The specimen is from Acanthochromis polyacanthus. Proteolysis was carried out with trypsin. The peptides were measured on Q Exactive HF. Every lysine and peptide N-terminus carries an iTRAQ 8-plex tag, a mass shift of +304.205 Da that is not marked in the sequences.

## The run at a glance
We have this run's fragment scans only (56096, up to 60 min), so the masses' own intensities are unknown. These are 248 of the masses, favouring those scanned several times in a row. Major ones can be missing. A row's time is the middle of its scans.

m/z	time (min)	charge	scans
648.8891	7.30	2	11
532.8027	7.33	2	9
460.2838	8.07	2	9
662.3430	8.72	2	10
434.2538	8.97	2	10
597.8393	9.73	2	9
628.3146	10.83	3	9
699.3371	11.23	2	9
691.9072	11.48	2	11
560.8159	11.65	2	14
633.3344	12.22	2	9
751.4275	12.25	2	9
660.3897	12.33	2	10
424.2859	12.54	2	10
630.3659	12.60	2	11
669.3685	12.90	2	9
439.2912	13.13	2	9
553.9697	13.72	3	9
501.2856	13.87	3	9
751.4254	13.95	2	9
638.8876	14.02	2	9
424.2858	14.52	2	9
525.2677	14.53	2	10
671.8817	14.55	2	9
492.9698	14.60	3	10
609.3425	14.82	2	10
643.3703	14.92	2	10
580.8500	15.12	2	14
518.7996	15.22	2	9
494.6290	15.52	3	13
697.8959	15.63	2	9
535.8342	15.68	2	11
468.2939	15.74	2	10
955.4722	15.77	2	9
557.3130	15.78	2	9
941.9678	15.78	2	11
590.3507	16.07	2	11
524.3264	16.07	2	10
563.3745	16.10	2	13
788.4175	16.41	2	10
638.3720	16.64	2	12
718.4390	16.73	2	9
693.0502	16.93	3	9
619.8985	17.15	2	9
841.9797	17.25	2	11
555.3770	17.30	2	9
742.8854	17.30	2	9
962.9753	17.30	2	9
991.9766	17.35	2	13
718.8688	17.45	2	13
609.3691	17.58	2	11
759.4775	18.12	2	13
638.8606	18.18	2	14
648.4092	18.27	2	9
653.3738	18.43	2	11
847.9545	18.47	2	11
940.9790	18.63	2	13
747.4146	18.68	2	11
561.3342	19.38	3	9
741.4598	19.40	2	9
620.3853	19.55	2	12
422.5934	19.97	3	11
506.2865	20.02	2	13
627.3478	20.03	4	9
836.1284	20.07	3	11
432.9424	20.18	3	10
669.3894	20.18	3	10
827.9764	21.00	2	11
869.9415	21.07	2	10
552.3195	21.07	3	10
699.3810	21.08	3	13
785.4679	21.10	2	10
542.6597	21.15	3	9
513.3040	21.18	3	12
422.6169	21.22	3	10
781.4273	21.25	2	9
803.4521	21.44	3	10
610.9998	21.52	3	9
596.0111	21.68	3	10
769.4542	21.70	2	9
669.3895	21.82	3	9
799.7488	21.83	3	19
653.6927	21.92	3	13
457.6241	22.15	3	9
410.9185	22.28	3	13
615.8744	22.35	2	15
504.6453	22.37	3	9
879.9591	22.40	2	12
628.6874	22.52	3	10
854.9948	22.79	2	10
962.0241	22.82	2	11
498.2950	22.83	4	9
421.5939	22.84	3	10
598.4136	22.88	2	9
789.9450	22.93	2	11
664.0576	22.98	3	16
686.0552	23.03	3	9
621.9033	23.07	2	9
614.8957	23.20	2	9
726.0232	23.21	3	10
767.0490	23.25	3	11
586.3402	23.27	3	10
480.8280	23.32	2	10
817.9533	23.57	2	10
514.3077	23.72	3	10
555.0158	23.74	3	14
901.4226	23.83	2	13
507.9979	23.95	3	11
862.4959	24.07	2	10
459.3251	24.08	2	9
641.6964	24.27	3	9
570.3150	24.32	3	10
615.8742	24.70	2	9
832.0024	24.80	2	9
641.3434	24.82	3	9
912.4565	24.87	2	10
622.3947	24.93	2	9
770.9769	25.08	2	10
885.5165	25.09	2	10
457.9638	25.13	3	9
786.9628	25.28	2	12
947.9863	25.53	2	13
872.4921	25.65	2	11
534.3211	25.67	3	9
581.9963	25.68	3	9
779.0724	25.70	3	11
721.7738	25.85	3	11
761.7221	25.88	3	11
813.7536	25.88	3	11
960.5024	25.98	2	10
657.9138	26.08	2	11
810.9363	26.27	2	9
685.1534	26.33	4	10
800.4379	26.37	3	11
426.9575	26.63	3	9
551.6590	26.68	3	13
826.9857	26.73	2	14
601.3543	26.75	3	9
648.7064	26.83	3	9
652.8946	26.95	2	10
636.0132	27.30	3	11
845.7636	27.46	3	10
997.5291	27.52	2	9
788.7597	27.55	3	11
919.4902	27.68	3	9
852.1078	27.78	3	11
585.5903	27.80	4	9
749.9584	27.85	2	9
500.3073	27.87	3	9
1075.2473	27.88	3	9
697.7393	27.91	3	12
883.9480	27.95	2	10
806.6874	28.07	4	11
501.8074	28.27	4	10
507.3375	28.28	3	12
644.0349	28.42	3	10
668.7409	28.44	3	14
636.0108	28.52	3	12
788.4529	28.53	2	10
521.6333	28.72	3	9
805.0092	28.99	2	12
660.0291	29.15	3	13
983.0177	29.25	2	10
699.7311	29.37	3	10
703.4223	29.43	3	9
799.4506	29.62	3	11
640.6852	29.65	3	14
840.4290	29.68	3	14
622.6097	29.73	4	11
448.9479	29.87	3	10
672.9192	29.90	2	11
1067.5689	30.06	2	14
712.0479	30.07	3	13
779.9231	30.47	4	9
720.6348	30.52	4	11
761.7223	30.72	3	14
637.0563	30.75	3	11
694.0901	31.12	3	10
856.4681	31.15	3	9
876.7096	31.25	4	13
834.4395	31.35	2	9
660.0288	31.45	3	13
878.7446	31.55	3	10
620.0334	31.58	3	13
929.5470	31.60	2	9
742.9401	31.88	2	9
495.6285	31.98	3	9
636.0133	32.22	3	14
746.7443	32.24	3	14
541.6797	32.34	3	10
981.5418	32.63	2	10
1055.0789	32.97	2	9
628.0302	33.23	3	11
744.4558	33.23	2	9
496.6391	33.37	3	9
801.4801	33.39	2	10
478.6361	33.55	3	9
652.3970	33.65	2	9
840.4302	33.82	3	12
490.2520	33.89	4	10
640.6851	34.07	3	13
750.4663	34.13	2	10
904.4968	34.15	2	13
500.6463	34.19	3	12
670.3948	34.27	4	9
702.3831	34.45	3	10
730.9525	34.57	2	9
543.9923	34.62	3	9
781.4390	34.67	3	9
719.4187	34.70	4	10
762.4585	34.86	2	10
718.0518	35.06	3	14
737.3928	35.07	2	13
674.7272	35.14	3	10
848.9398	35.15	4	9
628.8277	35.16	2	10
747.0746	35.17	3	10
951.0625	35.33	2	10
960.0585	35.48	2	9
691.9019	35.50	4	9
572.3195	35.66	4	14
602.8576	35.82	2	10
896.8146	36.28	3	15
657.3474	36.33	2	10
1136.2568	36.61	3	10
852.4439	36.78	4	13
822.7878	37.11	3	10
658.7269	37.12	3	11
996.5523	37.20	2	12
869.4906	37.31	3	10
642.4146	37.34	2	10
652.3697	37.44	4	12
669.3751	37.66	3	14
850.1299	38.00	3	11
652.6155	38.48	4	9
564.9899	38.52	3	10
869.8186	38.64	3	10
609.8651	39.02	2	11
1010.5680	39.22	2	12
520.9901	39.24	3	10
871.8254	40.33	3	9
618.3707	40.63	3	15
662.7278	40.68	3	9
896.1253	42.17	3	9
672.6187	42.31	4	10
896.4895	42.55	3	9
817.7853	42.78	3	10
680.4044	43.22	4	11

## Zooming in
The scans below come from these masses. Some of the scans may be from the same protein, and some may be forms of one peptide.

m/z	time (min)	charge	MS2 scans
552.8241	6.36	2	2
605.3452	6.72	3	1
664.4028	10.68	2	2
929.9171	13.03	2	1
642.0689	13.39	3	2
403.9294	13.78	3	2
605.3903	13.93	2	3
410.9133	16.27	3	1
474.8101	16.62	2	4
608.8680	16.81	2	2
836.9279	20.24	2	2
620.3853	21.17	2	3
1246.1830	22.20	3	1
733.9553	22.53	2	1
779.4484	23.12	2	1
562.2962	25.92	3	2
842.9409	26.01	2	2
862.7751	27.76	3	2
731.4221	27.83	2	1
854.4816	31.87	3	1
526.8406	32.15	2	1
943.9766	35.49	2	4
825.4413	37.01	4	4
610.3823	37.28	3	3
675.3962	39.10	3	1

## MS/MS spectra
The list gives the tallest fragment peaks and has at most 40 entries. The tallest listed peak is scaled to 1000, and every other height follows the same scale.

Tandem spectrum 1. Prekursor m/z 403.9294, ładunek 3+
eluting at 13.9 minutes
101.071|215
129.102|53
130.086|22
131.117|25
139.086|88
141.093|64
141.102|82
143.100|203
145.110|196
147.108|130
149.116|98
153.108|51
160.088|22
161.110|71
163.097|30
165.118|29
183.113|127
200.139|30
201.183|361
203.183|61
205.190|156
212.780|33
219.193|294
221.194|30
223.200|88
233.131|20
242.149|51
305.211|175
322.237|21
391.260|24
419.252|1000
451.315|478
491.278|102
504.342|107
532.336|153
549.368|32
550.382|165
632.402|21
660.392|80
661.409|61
Marked peaks:
451.315 → y1
550.382 → y2
419.252 → b2
532.336 → b3
660.392 → b5
661.409 → y4-NH3
391.260 → a2
504.342 → a3
632.402 → a5
242.149 → int(LGA)
305.211 → whole tag
Rank 1: GGLGAVK
Certainty: 95%
Also possible: -
From: Cytidine monophosphate N-acetylneuraminic acid synthetase a (A0A3Q1FPR1)

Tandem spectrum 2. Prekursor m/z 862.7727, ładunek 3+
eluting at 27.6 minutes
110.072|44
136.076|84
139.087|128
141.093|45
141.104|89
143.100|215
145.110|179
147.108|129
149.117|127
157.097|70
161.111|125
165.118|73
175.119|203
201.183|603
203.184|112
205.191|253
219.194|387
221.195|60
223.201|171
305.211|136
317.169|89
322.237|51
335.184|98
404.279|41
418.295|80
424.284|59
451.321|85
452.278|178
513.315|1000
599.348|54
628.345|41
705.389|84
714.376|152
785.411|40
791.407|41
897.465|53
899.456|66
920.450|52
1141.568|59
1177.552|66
Marked peaks:
175.119 → y1
513.315 → y5
628.345 → y6
791.407 → y7
920.450 → y8
705.389 → y10(2+)
452.278 → b1
599.348 → b2
714.376 → b3
785.411 → b4
899.456 → b5
1177.552 → b7
424.284 → a1
136.076 → immonium Y
305.211 → whole tag
Rank 1: FFDANYDGKEYDPVAAR
Certainty: 99%
Also possible: -
From: Microtubule-associated protein, RP/EB family, member 2 (A0A3Q1G1N0)

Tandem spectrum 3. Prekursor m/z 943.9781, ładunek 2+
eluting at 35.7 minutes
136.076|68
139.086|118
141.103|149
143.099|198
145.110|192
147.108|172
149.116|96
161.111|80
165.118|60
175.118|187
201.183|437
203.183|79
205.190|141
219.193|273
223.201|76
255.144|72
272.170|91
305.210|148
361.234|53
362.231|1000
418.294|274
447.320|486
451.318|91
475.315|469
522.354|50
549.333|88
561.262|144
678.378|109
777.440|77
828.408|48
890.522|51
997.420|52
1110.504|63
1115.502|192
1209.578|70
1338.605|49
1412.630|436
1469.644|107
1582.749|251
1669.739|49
Marked peaks:
175.118 → y1
561.262 → y4
997.420 → y8
1110.504 → y9
1209.578 → y10
1338.605 → y11
1469.644 → y12
418.294 → b1
549.333 → b2
678.378 → b3
777.440 → b4
890.522 → b5
136.076 → immonium Y
305.210 → whole tag
Rank 1: LMEVLYASDEQER
Certainty: 99%
Also possible: -
From: Microtubule-associated protein, RP/EB family, member 2 (A0A3Q1G1N0)

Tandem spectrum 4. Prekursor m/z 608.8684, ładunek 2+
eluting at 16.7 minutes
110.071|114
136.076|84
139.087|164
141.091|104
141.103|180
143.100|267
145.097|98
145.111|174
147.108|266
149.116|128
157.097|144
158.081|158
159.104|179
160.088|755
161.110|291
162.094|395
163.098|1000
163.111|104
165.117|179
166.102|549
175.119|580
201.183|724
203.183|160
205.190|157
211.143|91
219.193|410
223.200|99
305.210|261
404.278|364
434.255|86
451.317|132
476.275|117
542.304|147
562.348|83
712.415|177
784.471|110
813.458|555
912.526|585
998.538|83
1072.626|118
Marked peaks:
175.119 → y1
542.304 → y6
712.415 → y8
813.458 → y9
404.278 → b1
562.348 → b3
305.210 → whole tag
Rank 1: VTGIGPAAAR
Certainty: 99%
Also possible: -
From: DNA polymerase (A0A3Q1EGF6)

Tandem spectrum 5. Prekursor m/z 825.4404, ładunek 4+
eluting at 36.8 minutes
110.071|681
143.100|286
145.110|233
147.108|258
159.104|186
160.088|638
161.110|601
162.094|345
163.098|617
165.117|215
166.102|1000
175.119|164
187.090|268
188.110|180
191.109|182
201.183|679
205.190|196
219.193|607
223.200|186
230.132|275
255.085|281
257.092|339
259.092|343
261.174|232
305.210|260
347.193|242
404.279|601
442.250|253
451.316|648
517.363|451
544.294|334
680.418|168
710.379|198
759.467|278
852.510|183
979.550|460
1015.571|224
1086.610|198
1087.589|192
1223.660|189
Marked peaks: no assignments
Rank 1: no confident match

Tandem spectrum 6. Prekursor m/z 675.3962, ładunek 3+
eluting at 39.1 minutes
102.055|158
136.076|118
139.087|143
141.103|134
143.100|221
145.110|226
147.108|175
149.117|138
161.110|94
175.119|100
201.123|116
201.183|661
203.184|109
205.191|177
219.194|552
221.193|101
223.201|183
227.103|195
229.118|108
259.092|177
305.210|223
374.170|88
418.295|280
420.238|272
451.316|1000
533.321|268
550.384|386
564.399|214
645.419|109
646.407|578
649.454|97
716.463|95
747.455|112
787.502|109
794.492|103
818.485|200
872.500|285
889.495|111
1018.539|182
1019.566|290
Marked peaks:
451.316 → y1
564.399 → y2
794.492 → y4
420.238 → b1
533.321 → b2
889.495 → b6
1018.539 → b7
102.055 → immonium E
305.210 → whole tag
Rank 1: DIAGLDEVITELK
Certainty: 95%
Also possible: -
From: Outer mitochondrial transmembrane helix translocase (A0A3Q1G001)

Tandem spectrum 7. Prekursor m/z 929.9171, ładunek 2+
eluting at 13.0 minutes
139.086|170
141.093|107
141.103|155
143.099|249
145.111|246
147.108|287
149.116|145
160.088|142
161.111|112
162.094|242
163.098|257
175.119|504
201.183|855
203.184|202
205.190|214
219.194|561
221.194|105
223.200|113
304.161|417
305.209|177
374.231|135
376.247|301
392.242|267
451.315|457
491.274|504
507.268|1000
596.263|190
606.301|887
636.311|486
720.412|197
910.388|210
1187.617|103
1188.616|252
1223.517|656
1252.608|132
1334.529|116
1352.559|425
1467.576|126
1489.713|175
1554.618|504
Marked peaks:
175.119 → y1
304.161 → y2
596.263 → y4
910.388 → y7
1223.517 → y10
1352.559 → y11
1467.576 → y12
392.242 → b1
507.268 → b2
636.311 → b3
1334.529 → y11-H2O
Rank 1: SDEPSEANEYEER
Certainty: 99%
Also possible: -
From: Chromogranin B (A0A3Q1GC04)

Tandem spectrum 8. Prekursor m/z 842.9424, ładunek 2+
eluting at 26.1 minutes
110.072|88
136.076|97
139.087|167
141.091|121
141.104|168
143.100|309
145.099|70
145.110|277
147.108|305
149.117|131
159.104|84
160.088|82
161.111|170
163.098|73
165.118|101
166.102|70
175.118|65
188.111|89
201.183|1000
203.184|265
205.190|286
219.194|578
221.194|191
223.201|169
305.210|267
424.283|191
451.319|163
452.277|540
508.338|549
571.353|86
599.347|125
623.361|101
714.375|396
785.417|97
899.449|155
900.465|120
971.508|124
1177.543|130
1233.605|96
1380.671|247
Compared with scan 2, the neutral mass is about 901.43 Da lighter. The peaks in common include that scan's b1, b2, b3, b4, b5 and b7.
Marked peaks:
451.319 → y1
508.338 → y2
623.361 → y3
900.465 → y5
971.508 → y6
1233.605 → y8
452.277 → b1
599.347 → b2
714.375 → b3
785.417 → b4
899.449 → b5
1177.543 → b7
424.283 → a1
571.353 → a2
136.076 → immonium Y
305.210 → whole tag
Rank 1: FFDANYDGK
Certainty: 99%
Also possible: -
From: Microtubule-associated protein, RP/EB family, member 2 (A0A3Q1G1N0)

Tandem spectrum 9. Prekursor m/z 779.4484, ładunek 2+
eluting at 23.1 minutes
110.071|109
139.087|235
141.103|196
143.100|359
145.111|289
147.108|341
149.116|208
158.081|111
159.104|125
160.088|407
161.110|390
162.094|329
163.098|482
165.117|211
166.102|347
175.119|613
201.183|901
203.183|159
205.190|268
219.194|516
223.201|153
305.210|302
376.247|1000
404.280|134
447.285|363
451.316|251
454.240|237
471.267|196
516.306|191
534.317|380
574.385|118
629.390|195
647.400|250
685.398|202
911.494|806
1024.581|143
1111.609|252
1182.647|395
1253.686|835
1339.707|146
Marked peaks:
175.119 → y1
471.267 → y4
685.398 → y6
911.494 → y8
1024.581 → y9
1111.609 → y10
1182.647 → y11
376.247 → b1
447.285 → b2
534.317 → b3
647.400 → b4
454.240 → y4-NH3
516.306 → b3-H2O
629.390 → b4-H2O
305.210 → whole tag
Rank 1: AASLPELTPAQR
Certainty: 99%
Also possible: -
From: COP9 signalosome subunit 7B (A0A3Q1FN52)

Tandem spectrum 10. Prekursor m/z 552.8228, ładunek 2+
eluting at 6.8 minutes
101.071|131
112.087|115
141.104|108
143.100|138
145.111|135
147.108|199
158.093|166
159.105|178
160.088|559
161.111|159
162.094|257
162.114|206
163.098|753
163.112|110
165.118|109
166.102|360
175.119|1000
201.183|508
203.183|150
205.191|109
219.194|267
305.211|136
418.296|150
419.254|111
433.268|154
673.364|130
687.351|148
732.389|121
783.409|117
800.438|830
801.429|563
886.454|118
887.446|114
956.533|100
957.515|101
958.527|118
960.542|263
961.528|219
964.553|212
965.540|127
Marked peaks:
175.119 → y1
419.254 → b1
732.389 → b4
158.093 → y1-NH3
101.071 → immonium Q
112.087 → immonium R-NH3
305.211 → whole tag
Rank 1: NNAQVVR
Certainty: 90%
Also possible: -
From: Guanine nucleotide-binding protein subunit alpha (A0A3Q1FT07)

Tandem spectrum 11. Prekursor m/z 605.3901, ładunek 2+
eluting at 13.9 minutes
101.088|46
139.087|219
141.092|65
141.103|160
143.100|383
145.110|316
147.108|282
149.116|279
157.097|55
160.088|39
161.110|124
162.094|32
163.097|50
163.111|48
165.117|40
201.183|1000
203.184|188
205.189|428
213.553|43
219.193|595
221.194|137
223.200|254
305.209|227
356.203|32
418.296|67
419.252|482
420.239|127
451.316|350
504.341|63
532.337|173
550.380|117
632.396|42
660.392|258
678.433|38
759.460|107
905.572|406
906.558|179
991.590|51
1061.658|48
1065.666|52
The same neutral mass as scan 1, at another charge and at about the same time. Recurring here: scan 1's b2, b3, b5, y1 and y2.
Marked peaks:
451.316 → y1
550.380 → y2
678.433 → y4
419.252 → b2
532.337 → b3
660.392 → b5
759.460 → b6
504.341 → a3
632.396 → a5
305.209 → whole tag
Rank 1: GGLGAVK
Certainty: 95%
Also possible: -
From: Cytidine monophosphate N-acetylneuraminic acid synthetase a (A0A3Q1FPR1)

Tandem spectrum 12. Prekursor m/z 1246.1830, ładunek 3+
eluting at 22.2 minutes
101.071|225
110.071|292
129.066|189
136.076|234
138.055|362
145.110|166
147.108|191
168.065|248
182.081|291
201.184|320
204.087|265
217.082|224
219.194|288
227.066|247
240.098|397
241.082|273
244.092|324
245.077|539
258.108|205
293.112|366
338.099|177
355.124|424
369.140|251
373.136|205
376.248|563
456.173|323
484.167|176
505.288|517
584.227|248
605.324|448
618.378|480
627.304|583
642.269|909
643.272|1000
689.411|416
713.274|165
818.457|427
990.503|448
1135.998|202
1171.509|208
Marked peaks:
182.081 → y1
376.248 → b1
505.288 → b2
618.378 → b3
689.411 → b4
818.457 → b5
990.503 → b7
1135.998 → b18(2+)
1171.509 → b19(2+)
293.112 → y2-H2O
240.098 → int(AEG-H2O)
258.108 → int(AEG)
355.124 → int(EDQ-H2O)
373.136 → int(EDQ)
456.173 → int(PDDQ)
584.227 → int(PDDQQ)
713.274 → int(PDDQQE)
101.071 → immonium Q
110.071 → immonium H
136.076 → immonium Y
Rank 1: AELAEGDGQEEDQQAHEEAPDDQQEEQDEY
Certainty: 90%
Also possible: -
From: Microtubule-associated protein, RP/EB family, member 2 (A0A3Q1G1N0)

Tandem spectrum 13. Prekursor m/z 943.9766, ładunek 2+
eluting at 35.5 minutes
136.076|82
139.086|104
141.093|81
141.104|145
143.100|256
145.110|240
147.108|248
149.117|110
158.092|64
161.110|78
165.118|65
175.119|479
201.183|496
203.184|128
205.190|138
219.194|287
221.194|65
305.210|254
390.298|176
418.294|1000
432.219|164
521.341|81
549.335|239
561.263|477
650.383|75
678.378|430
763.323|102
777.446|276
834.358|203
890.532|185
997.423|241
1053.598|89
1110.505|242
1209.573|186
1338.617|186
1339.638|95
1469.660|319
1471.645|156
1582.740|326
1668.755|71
The same precursor as scan 3 and at about the same time. Shared peaks include scan 3's b5, y1, y4, y8, y9, y10, y11 and y12.
Marked peaks:
175.119 → y1
432.219 → y3
561.263 → y4
763.323 → y6
834.358 → y7
997.423 → y8
1110.505 → y9
1209.573 → y10
1338.617 → y11
1469.660 → y12
418.294 → b1
549.335 → b2
678.378 → b3
777.446 → b4
890.532 → b5
1053.598 → b6
158.092 → y1-NH3
390.298 → a1
521.341 → a2
650.383 → a3
136.076 → immonium Y
305.210 → whole tag
Rank 1: LMEVLYASDEQER
Certainty: 99%
Also possible: -
From: Microtubule-associated protein, RP/EB family, member 2 (A0A3Q1G1N0)

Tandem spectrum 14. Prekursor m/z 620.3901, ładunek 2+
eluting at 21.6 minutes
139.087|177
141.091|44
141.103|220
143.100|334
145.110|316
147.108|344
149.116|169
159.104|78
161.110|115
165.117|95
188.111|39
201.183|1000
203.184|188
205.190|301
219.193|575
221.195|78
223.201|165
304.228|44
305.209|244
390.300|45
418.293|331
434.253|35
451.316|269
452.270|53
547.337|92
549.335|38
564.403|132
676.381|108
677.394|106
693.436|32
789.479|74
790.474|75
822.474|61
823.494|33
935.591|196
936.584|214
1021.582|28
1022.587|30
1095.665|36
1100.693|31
Marked peaks: no assignments
Rank 1: unassigned

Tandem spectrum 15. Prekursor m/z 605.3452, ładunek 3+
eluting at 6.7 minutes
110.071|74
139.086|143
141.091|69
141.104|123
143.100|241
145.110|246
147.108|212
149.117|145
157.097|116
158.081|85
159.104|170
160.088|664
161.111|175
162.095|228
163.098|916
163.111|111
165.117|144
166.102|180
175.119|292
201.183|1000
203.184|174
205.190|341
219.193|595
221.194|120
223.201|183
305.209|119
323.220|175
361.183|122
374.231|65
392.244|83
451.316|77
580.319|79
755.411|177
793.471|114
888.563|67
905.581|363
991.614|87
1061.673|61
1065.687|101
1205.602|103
Marked peaks:
451.316 → y1
793.471 → y5
392.244 → b1
580.319 → b3
Rank 1: SSTPTSRPSSAK
Certainty: 90%
Also possible: -
From: Microtubule-associated protein, RP/EB family, member 2 (A0A3Q1G1N0)

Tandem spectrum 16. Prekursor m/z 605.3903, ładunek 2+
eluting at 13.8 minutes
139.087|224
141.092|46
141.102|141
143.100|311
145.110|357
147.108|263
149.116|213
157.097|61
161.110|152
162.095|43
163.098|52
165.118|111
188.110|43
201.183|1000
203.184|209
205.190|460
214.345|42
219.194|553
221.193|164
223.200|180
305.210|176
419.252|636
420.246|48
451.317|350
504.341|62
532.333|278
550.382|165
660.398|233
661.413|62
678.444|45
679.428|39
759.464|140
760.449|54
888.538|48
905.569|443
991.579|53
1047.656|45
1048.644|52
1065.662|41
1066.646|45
Same neutral mass as scan 1, in a different charge state and at about the same time. Shared peaks include that scan's b2, b3, b5, y1 and y2.
Marked peaks:
451.317 → y1
550.382 → y2
678.444 → y4
419.252 → b2
532.333 → b3
660.398 → b5
759.464 → b6
661.413 → y4-NH3
504.341 → a3
305.210 → whole tag
Rank 1: GGLGAVK
Certainty: 90%
Also possible: -
From: Cytidine monophosphate N-acetylneuraminic acid synthetase a (A0A3Q1FPR1)

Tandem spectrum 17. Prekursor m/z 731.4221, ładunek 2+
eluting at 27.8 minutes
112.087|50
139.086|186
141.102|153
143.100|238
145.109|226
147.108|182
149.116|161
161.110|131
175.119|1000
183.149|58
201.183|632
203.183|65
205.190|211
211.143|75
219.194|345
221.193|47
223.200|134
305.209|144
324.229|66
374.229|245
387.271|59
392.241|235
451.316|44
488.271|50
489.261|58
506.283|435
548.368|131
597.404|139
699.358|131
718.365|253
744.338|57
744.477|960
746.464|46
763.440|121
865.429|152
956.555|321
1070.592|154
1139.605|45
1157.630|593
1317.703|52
Marked peaks:
175.119 → y1
387.271 → y3
597.404 → y5
744.477 → y6
956.555 → y8
1070.592 → y9
392.241 → b1
506.283 → b2
718.365 → b4
865.429 → b5
488.271 → b2-H2O
489.261 → b2-NH3
183.149 → int(PI-CO)
211.143 → int(PI)
324.229 → int(PIL)
112.087 → immonium R-NH3
305.209 → whole tag
Rank 1: SNPDFPILVR
Certainty: 99%
Also possible: -
From: NADH dehydrogenase [ubiquinone] 1 alpha subcomplex subunit 2 (A0A3Q1HJV1)

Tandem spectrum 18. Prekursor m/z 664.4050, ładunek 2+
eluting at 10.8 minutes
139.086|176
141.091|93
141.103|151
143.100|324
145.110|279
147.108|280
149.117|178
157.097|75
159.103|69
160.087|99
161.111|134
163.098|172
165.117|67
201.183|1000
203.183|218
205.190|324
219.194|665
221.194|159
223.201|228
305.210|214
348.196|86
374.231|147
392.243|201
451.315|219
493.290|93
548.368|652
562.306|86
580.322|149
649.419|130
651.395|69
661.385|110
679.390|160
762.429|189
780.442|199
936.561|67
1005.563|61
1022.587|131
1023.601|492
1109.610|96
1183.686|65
Marked peaks:
451.315 → y1
548.368 → y2
649.419 → y3
936.561 → y6
392.243 → b1
493.290 → b2
580.322 → b3
679.390 → b4
780.442 → b5
562.306 → b3-H2O
661.385 → b4-H2O
762.429 → b5-H2O
651.395 → a4
305.210 → whole tag
Rank 1: STSVTPK
Certainty: 99%
Also possible: -
From: Microtubule-associated protein, RP/EB family, member 2 (A0A3Q1G1N0)

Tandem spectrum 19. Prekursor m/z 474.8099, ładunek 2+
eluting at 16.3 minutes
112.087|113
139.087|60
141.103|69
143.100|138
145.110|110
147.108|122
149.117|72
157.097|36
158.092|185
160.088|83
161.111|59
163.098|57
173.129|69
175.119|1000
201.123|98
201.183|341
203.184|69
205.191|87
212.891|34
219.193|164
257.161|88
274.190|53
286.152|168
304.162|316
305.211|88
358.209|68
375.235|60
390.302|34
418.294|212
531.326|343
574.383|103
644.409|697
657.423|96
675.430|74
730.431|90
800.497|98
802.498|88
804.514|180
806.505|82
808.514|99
Marked peaks: no assignments
Rank 1: none found

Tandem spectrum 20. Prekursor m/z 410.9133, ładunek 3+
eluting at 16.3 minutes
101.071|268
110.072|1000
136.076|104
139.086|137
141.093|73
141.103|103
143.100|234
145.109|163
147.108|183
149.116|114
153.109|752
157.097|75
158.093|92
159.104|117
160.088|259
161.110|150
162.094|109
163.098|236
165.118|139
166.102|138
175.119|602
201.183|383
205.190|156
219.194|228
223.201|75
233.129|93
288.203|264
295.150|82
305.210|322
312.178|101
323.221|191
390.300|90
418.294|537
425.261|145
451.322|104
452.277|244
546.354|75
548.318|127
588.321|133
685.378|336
Marked peaks:
175.119 → y1
312.178 → y2
425.261 → y3
588.321 → y4
685.378 → y5
418.294 → b1
546.354 → b2
158.093 → y1-NH3
295.150 → y2-NH3
390.300 → a1
101.071 → immonium Q
110.072 → immonium H
136.076 → immonium Y
305.210 → whole tag
Rank 1: LQPYLHR
Certainty: 99%
Also possible: -
From: Tryptase-2-like (A0A3Q1EQD5)

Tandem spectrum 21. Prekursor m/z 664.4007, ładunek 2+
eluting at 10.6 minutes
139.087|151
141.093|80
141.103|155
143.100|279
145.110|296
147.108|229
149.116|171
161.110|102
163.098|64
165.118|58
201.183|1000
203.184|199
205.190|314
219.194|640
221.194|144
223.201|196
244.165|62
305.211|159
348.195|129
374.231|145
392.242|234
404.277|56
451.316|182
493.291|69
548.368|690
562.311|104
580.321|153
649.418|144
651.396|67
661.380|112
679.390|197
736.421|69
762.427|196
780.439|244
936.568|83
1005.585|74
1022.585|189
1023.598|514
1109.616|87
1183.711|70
Same precursor as scan 18 and at about the same time. The peaks in common include that scan's b2, b3, b4, b5, y1, y2, y3 and y6.
Marked peaks:
451.316 → y1
548.368 → y2
649.418 → y3
936.568 → y6
392.242 → b1
493.291 → b2
580.321 → b3
679.390 → b4
780.439 → b5
562.311 → b3-H2O
661.380 → b4-H2O
762.427 → b5-H2O
651.396 → a4
305.211 → whole tag
Rank 1: STSVTPK
Certainty: 90%
Also possible: -
From: Microtubule-associated protein, RP/EB family, member 2 (A0A3Q1G1N0)

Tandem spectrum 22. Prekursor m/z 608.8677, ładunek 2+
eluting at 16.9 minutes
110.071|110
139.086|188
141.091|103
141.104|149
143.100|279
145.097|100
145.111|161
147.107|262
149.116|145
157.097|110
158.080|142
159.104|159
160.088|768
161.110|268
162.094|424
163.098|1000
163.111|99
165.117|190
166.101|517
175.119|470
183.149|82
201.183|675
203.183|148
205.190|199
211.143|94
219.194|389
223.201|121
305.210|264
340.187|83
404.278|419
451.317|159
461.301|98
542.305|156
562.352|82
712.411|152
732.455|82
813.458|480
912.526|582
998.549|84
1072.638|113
The same precursor as scan 4 and at about the same time. Recurring here: that scan's b1, b3, y1, y6, y8 and y9.
Marked peaks:
175.119 → y1
542.305 → y6
712.411 → y8
813.458 → y9
404.278 → b1
562.352 → b3
732.455 → b5
305.210 → whole tag
Rank 1: VTGIGPAAAR
Certainty: 99%
Also possible: -
From: DNA polymerase (A0A3Q1EGF6)

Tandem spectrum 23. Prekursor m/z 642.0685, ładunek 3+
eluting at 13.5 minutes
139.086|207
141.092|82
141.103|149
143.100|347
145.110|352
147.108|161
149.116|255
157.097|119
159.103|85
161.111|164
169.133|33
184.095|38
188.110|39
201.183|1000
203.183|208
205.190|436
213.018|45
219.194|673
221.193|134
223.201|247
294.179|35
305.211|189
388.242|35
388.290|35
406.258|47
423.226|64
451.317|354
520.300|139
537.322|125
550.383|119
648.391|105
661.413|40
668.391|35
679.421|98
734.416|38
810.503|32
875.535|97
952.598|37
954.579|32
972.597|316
Marked peaks: no assignments
Rank 1: no reliable match

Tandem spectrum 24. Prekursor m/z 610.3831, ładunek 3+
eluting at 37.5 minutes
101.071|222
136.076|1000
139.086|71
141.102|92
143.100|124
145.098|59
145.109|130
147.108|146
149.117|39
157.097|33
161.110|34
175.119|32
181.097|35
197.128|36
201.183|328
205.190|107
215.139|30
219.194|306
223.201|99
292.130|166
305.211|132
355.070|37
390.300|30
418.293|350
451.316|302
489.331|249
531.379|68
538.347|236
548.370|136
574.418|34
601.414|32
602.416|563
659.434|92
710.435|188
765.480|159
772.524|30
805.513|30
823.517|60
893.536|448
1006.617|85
Marked peaks:
451.316 → y1
538.347 → y2
710.435 → y4
823.517 → y5
418.293 → b1
489.331 → b2
602.416 → b3
765.480 → b4
893.536 → b5
1006.617 → b6
805.513 → y5-H2O
390.300 → a1
574.418 → a3
197.128 → int(LT-H2O)
215.139 → int(LT)
292.130 → int(YQ)
101.071 → immonium Q
136.076 → immonium Y
305.211 → whole tag
Rank 1: LALYQILTASK
Certainty: 99%
Also possible: -
From: Kininogen 1 (A0A3Q1F487)

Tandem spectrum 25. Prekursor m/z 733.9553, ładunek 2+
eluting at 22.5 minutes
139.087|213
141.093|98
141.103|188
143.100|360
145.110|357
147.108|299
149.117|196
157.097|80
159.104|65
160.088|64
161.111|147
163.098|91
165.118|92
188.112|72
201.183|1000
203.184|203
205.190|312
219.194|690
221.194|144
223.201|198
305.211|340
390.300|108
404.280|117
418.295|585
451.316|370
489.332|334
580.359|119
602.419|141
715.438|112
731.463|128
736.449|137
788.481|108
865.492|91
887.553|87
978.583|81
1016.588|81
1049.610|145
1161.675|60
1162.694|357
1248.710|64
Marked peaks:
451.316 → y1
580.359 → y2
736.449 → y4
865.492 → y5
978.583 → y6
1049.610 → y7
418.295 → b1
489.332 → b2
602.419 → b3
731.463 → b4
788.481 → b5
887.553 → b6
1016.588 → b7
390.300 → a1
305.211 → whole tag
Rank 1: LALEGVEK
Certainty: 99%
Also possible: -
From: Microtubule-associated protein, RP/EB family, member 2 (A0A3Q1G1N0)

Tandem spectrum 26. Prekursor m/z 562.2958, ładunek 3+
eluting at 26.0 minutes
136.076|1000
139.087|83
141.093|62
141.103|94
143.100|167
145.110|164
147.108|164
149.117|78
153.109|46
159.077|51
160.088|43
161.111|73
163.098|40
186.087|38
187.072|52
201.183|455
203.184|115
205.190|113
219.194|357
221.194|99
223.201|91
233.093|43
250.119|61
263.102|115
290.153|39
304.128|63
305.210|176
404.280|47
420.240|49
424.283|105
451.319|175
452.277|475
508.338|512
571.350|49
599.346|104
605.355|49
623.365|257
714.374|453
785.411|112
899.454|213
Same neutral mass as scan 8, at another charge and at about the same time. Shared peaks include scan 8's b1, b2, b3, b4, b5, y1, y2 and y3.
Marked peaks:
451.319 → y1
508.338 → y2
623.365 → y3
452.277 → b1
599.346 → b2
714.374 → b3
785.411 → b4
899.454 → b5
605.355 → y3-H2O
424.283 → a1
571.350 → a2
159.077 → int(DA-CO)
186.087 → int(AN)
187.072 → int(DA)
263.102 → int(FD)
136.076 → immonium Y
305.210 → whole tag
Rank 1: FFDANYDGK
Certainty: 99%
Also possible: -
From: Microtubule-associated protein, RP/EB family, member 2 (A0A3Q1G1N0)

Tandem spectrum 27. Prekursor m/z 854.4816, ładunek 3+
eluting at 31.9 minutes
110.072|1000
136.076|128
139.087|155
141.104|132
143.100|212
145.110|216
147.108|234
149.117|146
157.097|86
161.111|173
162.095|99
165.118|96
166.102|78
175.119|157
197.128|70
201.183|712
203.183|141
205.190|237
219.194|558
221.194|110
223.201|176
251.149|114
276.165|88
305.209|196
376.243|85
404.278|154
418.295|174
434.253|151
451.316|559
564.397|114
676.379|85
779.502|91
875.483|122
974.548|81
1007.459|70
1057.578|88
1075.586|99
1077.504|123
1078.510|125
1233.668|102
Marked peaks:
451.316 → y1
564.397 → y2
779.502 → y4
434.253 → b1
676.379 → b3
875.483 → b5
974.548 → b6
1075.586 → b7
1057.578 → b7-H2O
110.072 → immonium H
305.209 → whole tag
Rank 1: ELEAQVTHLTEQVNTLK
Certainty: 99%
Also possible: -
From: Microtubule-associated protein, RP/EB family, member 2 (A0A3Q1G1N0)

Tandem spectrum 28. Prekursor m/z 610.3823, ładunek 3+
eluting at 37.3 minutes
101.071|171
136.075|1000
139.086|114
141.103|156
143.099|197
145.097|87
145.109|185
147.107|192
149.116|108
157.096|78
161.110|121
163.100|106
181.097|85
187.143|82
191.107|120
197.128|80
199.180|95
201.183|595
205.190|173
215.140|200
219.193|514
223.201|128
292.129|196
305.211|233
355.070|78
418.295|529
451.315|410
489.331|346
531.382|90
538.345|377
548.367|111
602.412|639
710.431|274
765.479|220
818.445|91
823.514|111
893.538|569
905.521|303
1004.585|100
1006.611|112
Same precursor as scan 24 and at about the same time. Shared peaks include scan 24's b3, b4, b5, b6, y1, y2, y4 and y5.
Marked peaks:
451.315 → y1
538.345 → y2
710.431 → y4
823.514 → y5
418.295 → b1
489.331 → b2
602.412 → b3
765.479 → b4
893.538 → b5
1006.611 → b6
187.143 → int(LT-CO)
197.128 → int(LT-H2O)
215.140 → int(LT)
292.129 → int(YQ)
101.071 → immonium Q
136.075 → immonium Y
305.211 → whole tag
Rank 1: LALYQILTASK
Certainty: 99%
Also possible: -
From: Kininogen 1 (A0A3Q1F487)

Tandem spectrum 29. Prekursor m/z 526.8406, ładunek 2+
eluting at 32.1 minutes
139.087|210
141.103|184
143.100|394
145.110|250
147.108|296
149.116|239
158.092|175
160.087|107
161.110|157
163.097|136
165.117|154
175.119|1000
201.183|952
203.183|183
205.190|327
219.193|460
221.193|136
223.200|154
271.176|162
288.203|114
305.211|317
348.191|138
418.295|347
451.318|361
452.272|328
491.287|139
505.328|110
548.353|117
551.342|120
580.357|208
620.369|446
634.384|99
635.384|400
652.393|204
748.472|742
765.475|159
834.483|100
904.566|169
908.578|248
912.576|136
Marked peaks: no assignments
Rank 1: no confident match

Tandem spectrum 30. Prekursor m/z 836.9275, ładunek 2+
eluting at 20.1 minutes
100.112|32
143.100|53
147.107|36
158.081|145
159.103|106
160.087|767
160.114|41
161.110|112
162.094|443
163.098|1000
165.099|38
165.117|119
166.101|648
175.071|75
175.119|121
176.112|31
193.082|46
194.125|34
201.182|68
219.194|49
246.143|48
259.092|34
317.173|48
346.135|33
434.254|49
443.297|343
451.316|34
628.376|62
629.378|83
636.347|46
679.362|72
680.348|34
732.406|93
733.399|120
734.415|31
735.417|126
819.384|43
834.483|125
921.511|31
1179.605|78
Marked peaks: no assignments
Rank 1: unknown

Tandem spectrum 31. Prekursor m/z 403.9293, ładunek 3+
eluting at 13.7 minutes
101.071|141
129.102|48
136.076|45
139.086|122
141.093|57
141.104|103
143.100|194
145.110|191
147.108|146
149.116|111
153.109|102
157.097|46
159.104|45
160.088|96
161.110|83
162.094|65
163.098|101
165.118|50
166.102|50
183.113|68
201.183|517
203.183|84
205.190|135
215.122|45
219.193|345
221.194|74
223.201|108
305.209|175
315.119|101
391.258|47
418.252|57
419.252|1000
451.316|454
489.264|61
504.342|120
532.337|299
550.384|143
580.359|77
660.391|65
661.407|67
Same neutral mass as scan 16, at another charge and at about the same time. Recurring here: that scan's b2, b3, b5, y1 and y2.
Marked peaks:
451.316 → y1
550.384 → y2
419.252 → b2
532.337 → b3
660.391 → b5
391.258 → a2
504.342 → a3
305.209 → whole tag
Rank 1: GGLGAVK
Certainty: 95%
Also possible: -
From: Cytidine monophosphate N-acetylneuraminic acid synthetase a (A0A3Q1FPR1)

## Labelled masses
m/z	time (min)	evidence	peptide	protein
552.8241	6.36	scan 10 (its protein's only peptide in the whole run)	NNAQVVR	Guanine nucleotide-binding protein subunit alpha (A0A3Q1FT07) (rests on one peptide)
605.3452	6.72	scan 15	SSTPTSRPSSAK	Microtubule-associated protein, RP/EB family, member 2 (A0A3Q1G1N0)
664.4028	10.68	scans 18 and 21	STSVTPK	Microtubule-associated protein, RP/EB family, member 2 (A0A3Q1G1N0)
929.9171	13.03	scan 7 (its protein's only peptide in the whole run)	SDEPSEANEYEER	Chromogranin B (A0A3Q1GC04) (rests on one peptide)
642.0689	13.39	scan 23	unlabelled	-
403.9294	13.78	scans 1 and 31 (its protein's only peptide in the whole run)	GGLGAVK	Cytidine monophosphate N-acetylneuraminic acid synthetase a (A0A3Q1FPR1) (rests on one peptide)
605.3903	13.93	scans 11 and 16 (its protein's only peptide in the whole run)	GGLGAVK	Cytidine monophosphate N-acetylneuraminic acid synthetase a (A0A3Q1FPR1) (rests on one peptide)
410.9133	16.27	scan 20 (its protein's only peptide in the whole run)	LQPYLHR	Tryptase-2-like (A0A3Q1EQD5) (rests on one peptide)
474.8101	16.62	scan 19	unlabelled	-
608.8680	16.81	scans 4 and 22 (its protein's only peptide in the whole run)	VTGIGPAAAR	DNA polymerase (A0A3Q1EGF6) (rests on one peptide)
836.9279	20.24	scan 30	unlabelled	-
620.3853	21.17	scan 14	unlabelled	-
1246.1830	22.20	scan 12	AELAEGDGQEEDQQAHEEAPDDQQEEQDEY	Microtubule-associated protein, RP/EB family, member 2 (A0A3Q1G1N0)
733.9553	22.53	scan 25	LALEGVEK	Microtubule-associated protein, RP/EB family, member 2 (A0A3Q1G1N0)
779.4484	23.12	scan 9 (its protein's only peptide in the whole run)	AASLPELTPAQR	COP9 signalosome subunit 7B (A0A3Q1FN52) (rests on one peptide)
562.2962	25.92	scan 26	FFDANYDGK	Microtubule-associated protein, RP/EB family, member 2 (A0A3Q1G1N0)
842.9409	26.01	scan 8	FFDANYDGK	Microtubule-associated protein, RP/EB family, member 2 (A0A3Q1G1N0)
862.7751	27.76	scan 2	FFDANYDGKEYDPVAAR	Microtubule-associated protein, RP/EB family, member 2 (A0A3Q1G1N0)
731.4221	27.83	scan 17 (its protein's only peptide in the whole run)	SNPDFPILVR	NADH dehydrogenase [ubiquinone] 1 alpha subcomplex subunit 2 (A0A3Q1HJV1) (rests on one peptide)
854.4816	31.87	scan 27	ELEAQVTHLTEQVNTLK	Microtubule-associated protein, RP/EB family, member 2 (A0A3Q1G1N0)
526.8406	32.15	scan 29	unlabelled	-
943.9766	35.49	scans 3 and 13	LMEVLYASDEQER	Microtubule-associated protein, RP/EB family, member 2 (A0A3Q1G1N0)
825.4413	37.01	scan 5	unlabelled	-
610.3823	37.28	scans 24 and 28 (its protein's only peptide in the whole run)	LALYQILTASK	Kininogen 1 (A0A3Q1F487) (rests on one peptide)
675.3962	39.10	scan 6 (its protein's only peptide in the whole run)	DIAGLDEVITELK	Outer mitochondrial transmembrane helix translocase (A0A3Q1G001) (rests on one peptide)

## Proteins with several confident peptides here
- Scans 2, 3, 8, 12, 13, 15, 18, 21, 25, 26 and 27: 8 peptides of Microtubule-associated protein, RP/EB family, member 2 (A0A3Q1G1N0). These scans cover residues 157-173, 209-227, 242-266 and 296-338 of its 338 residues.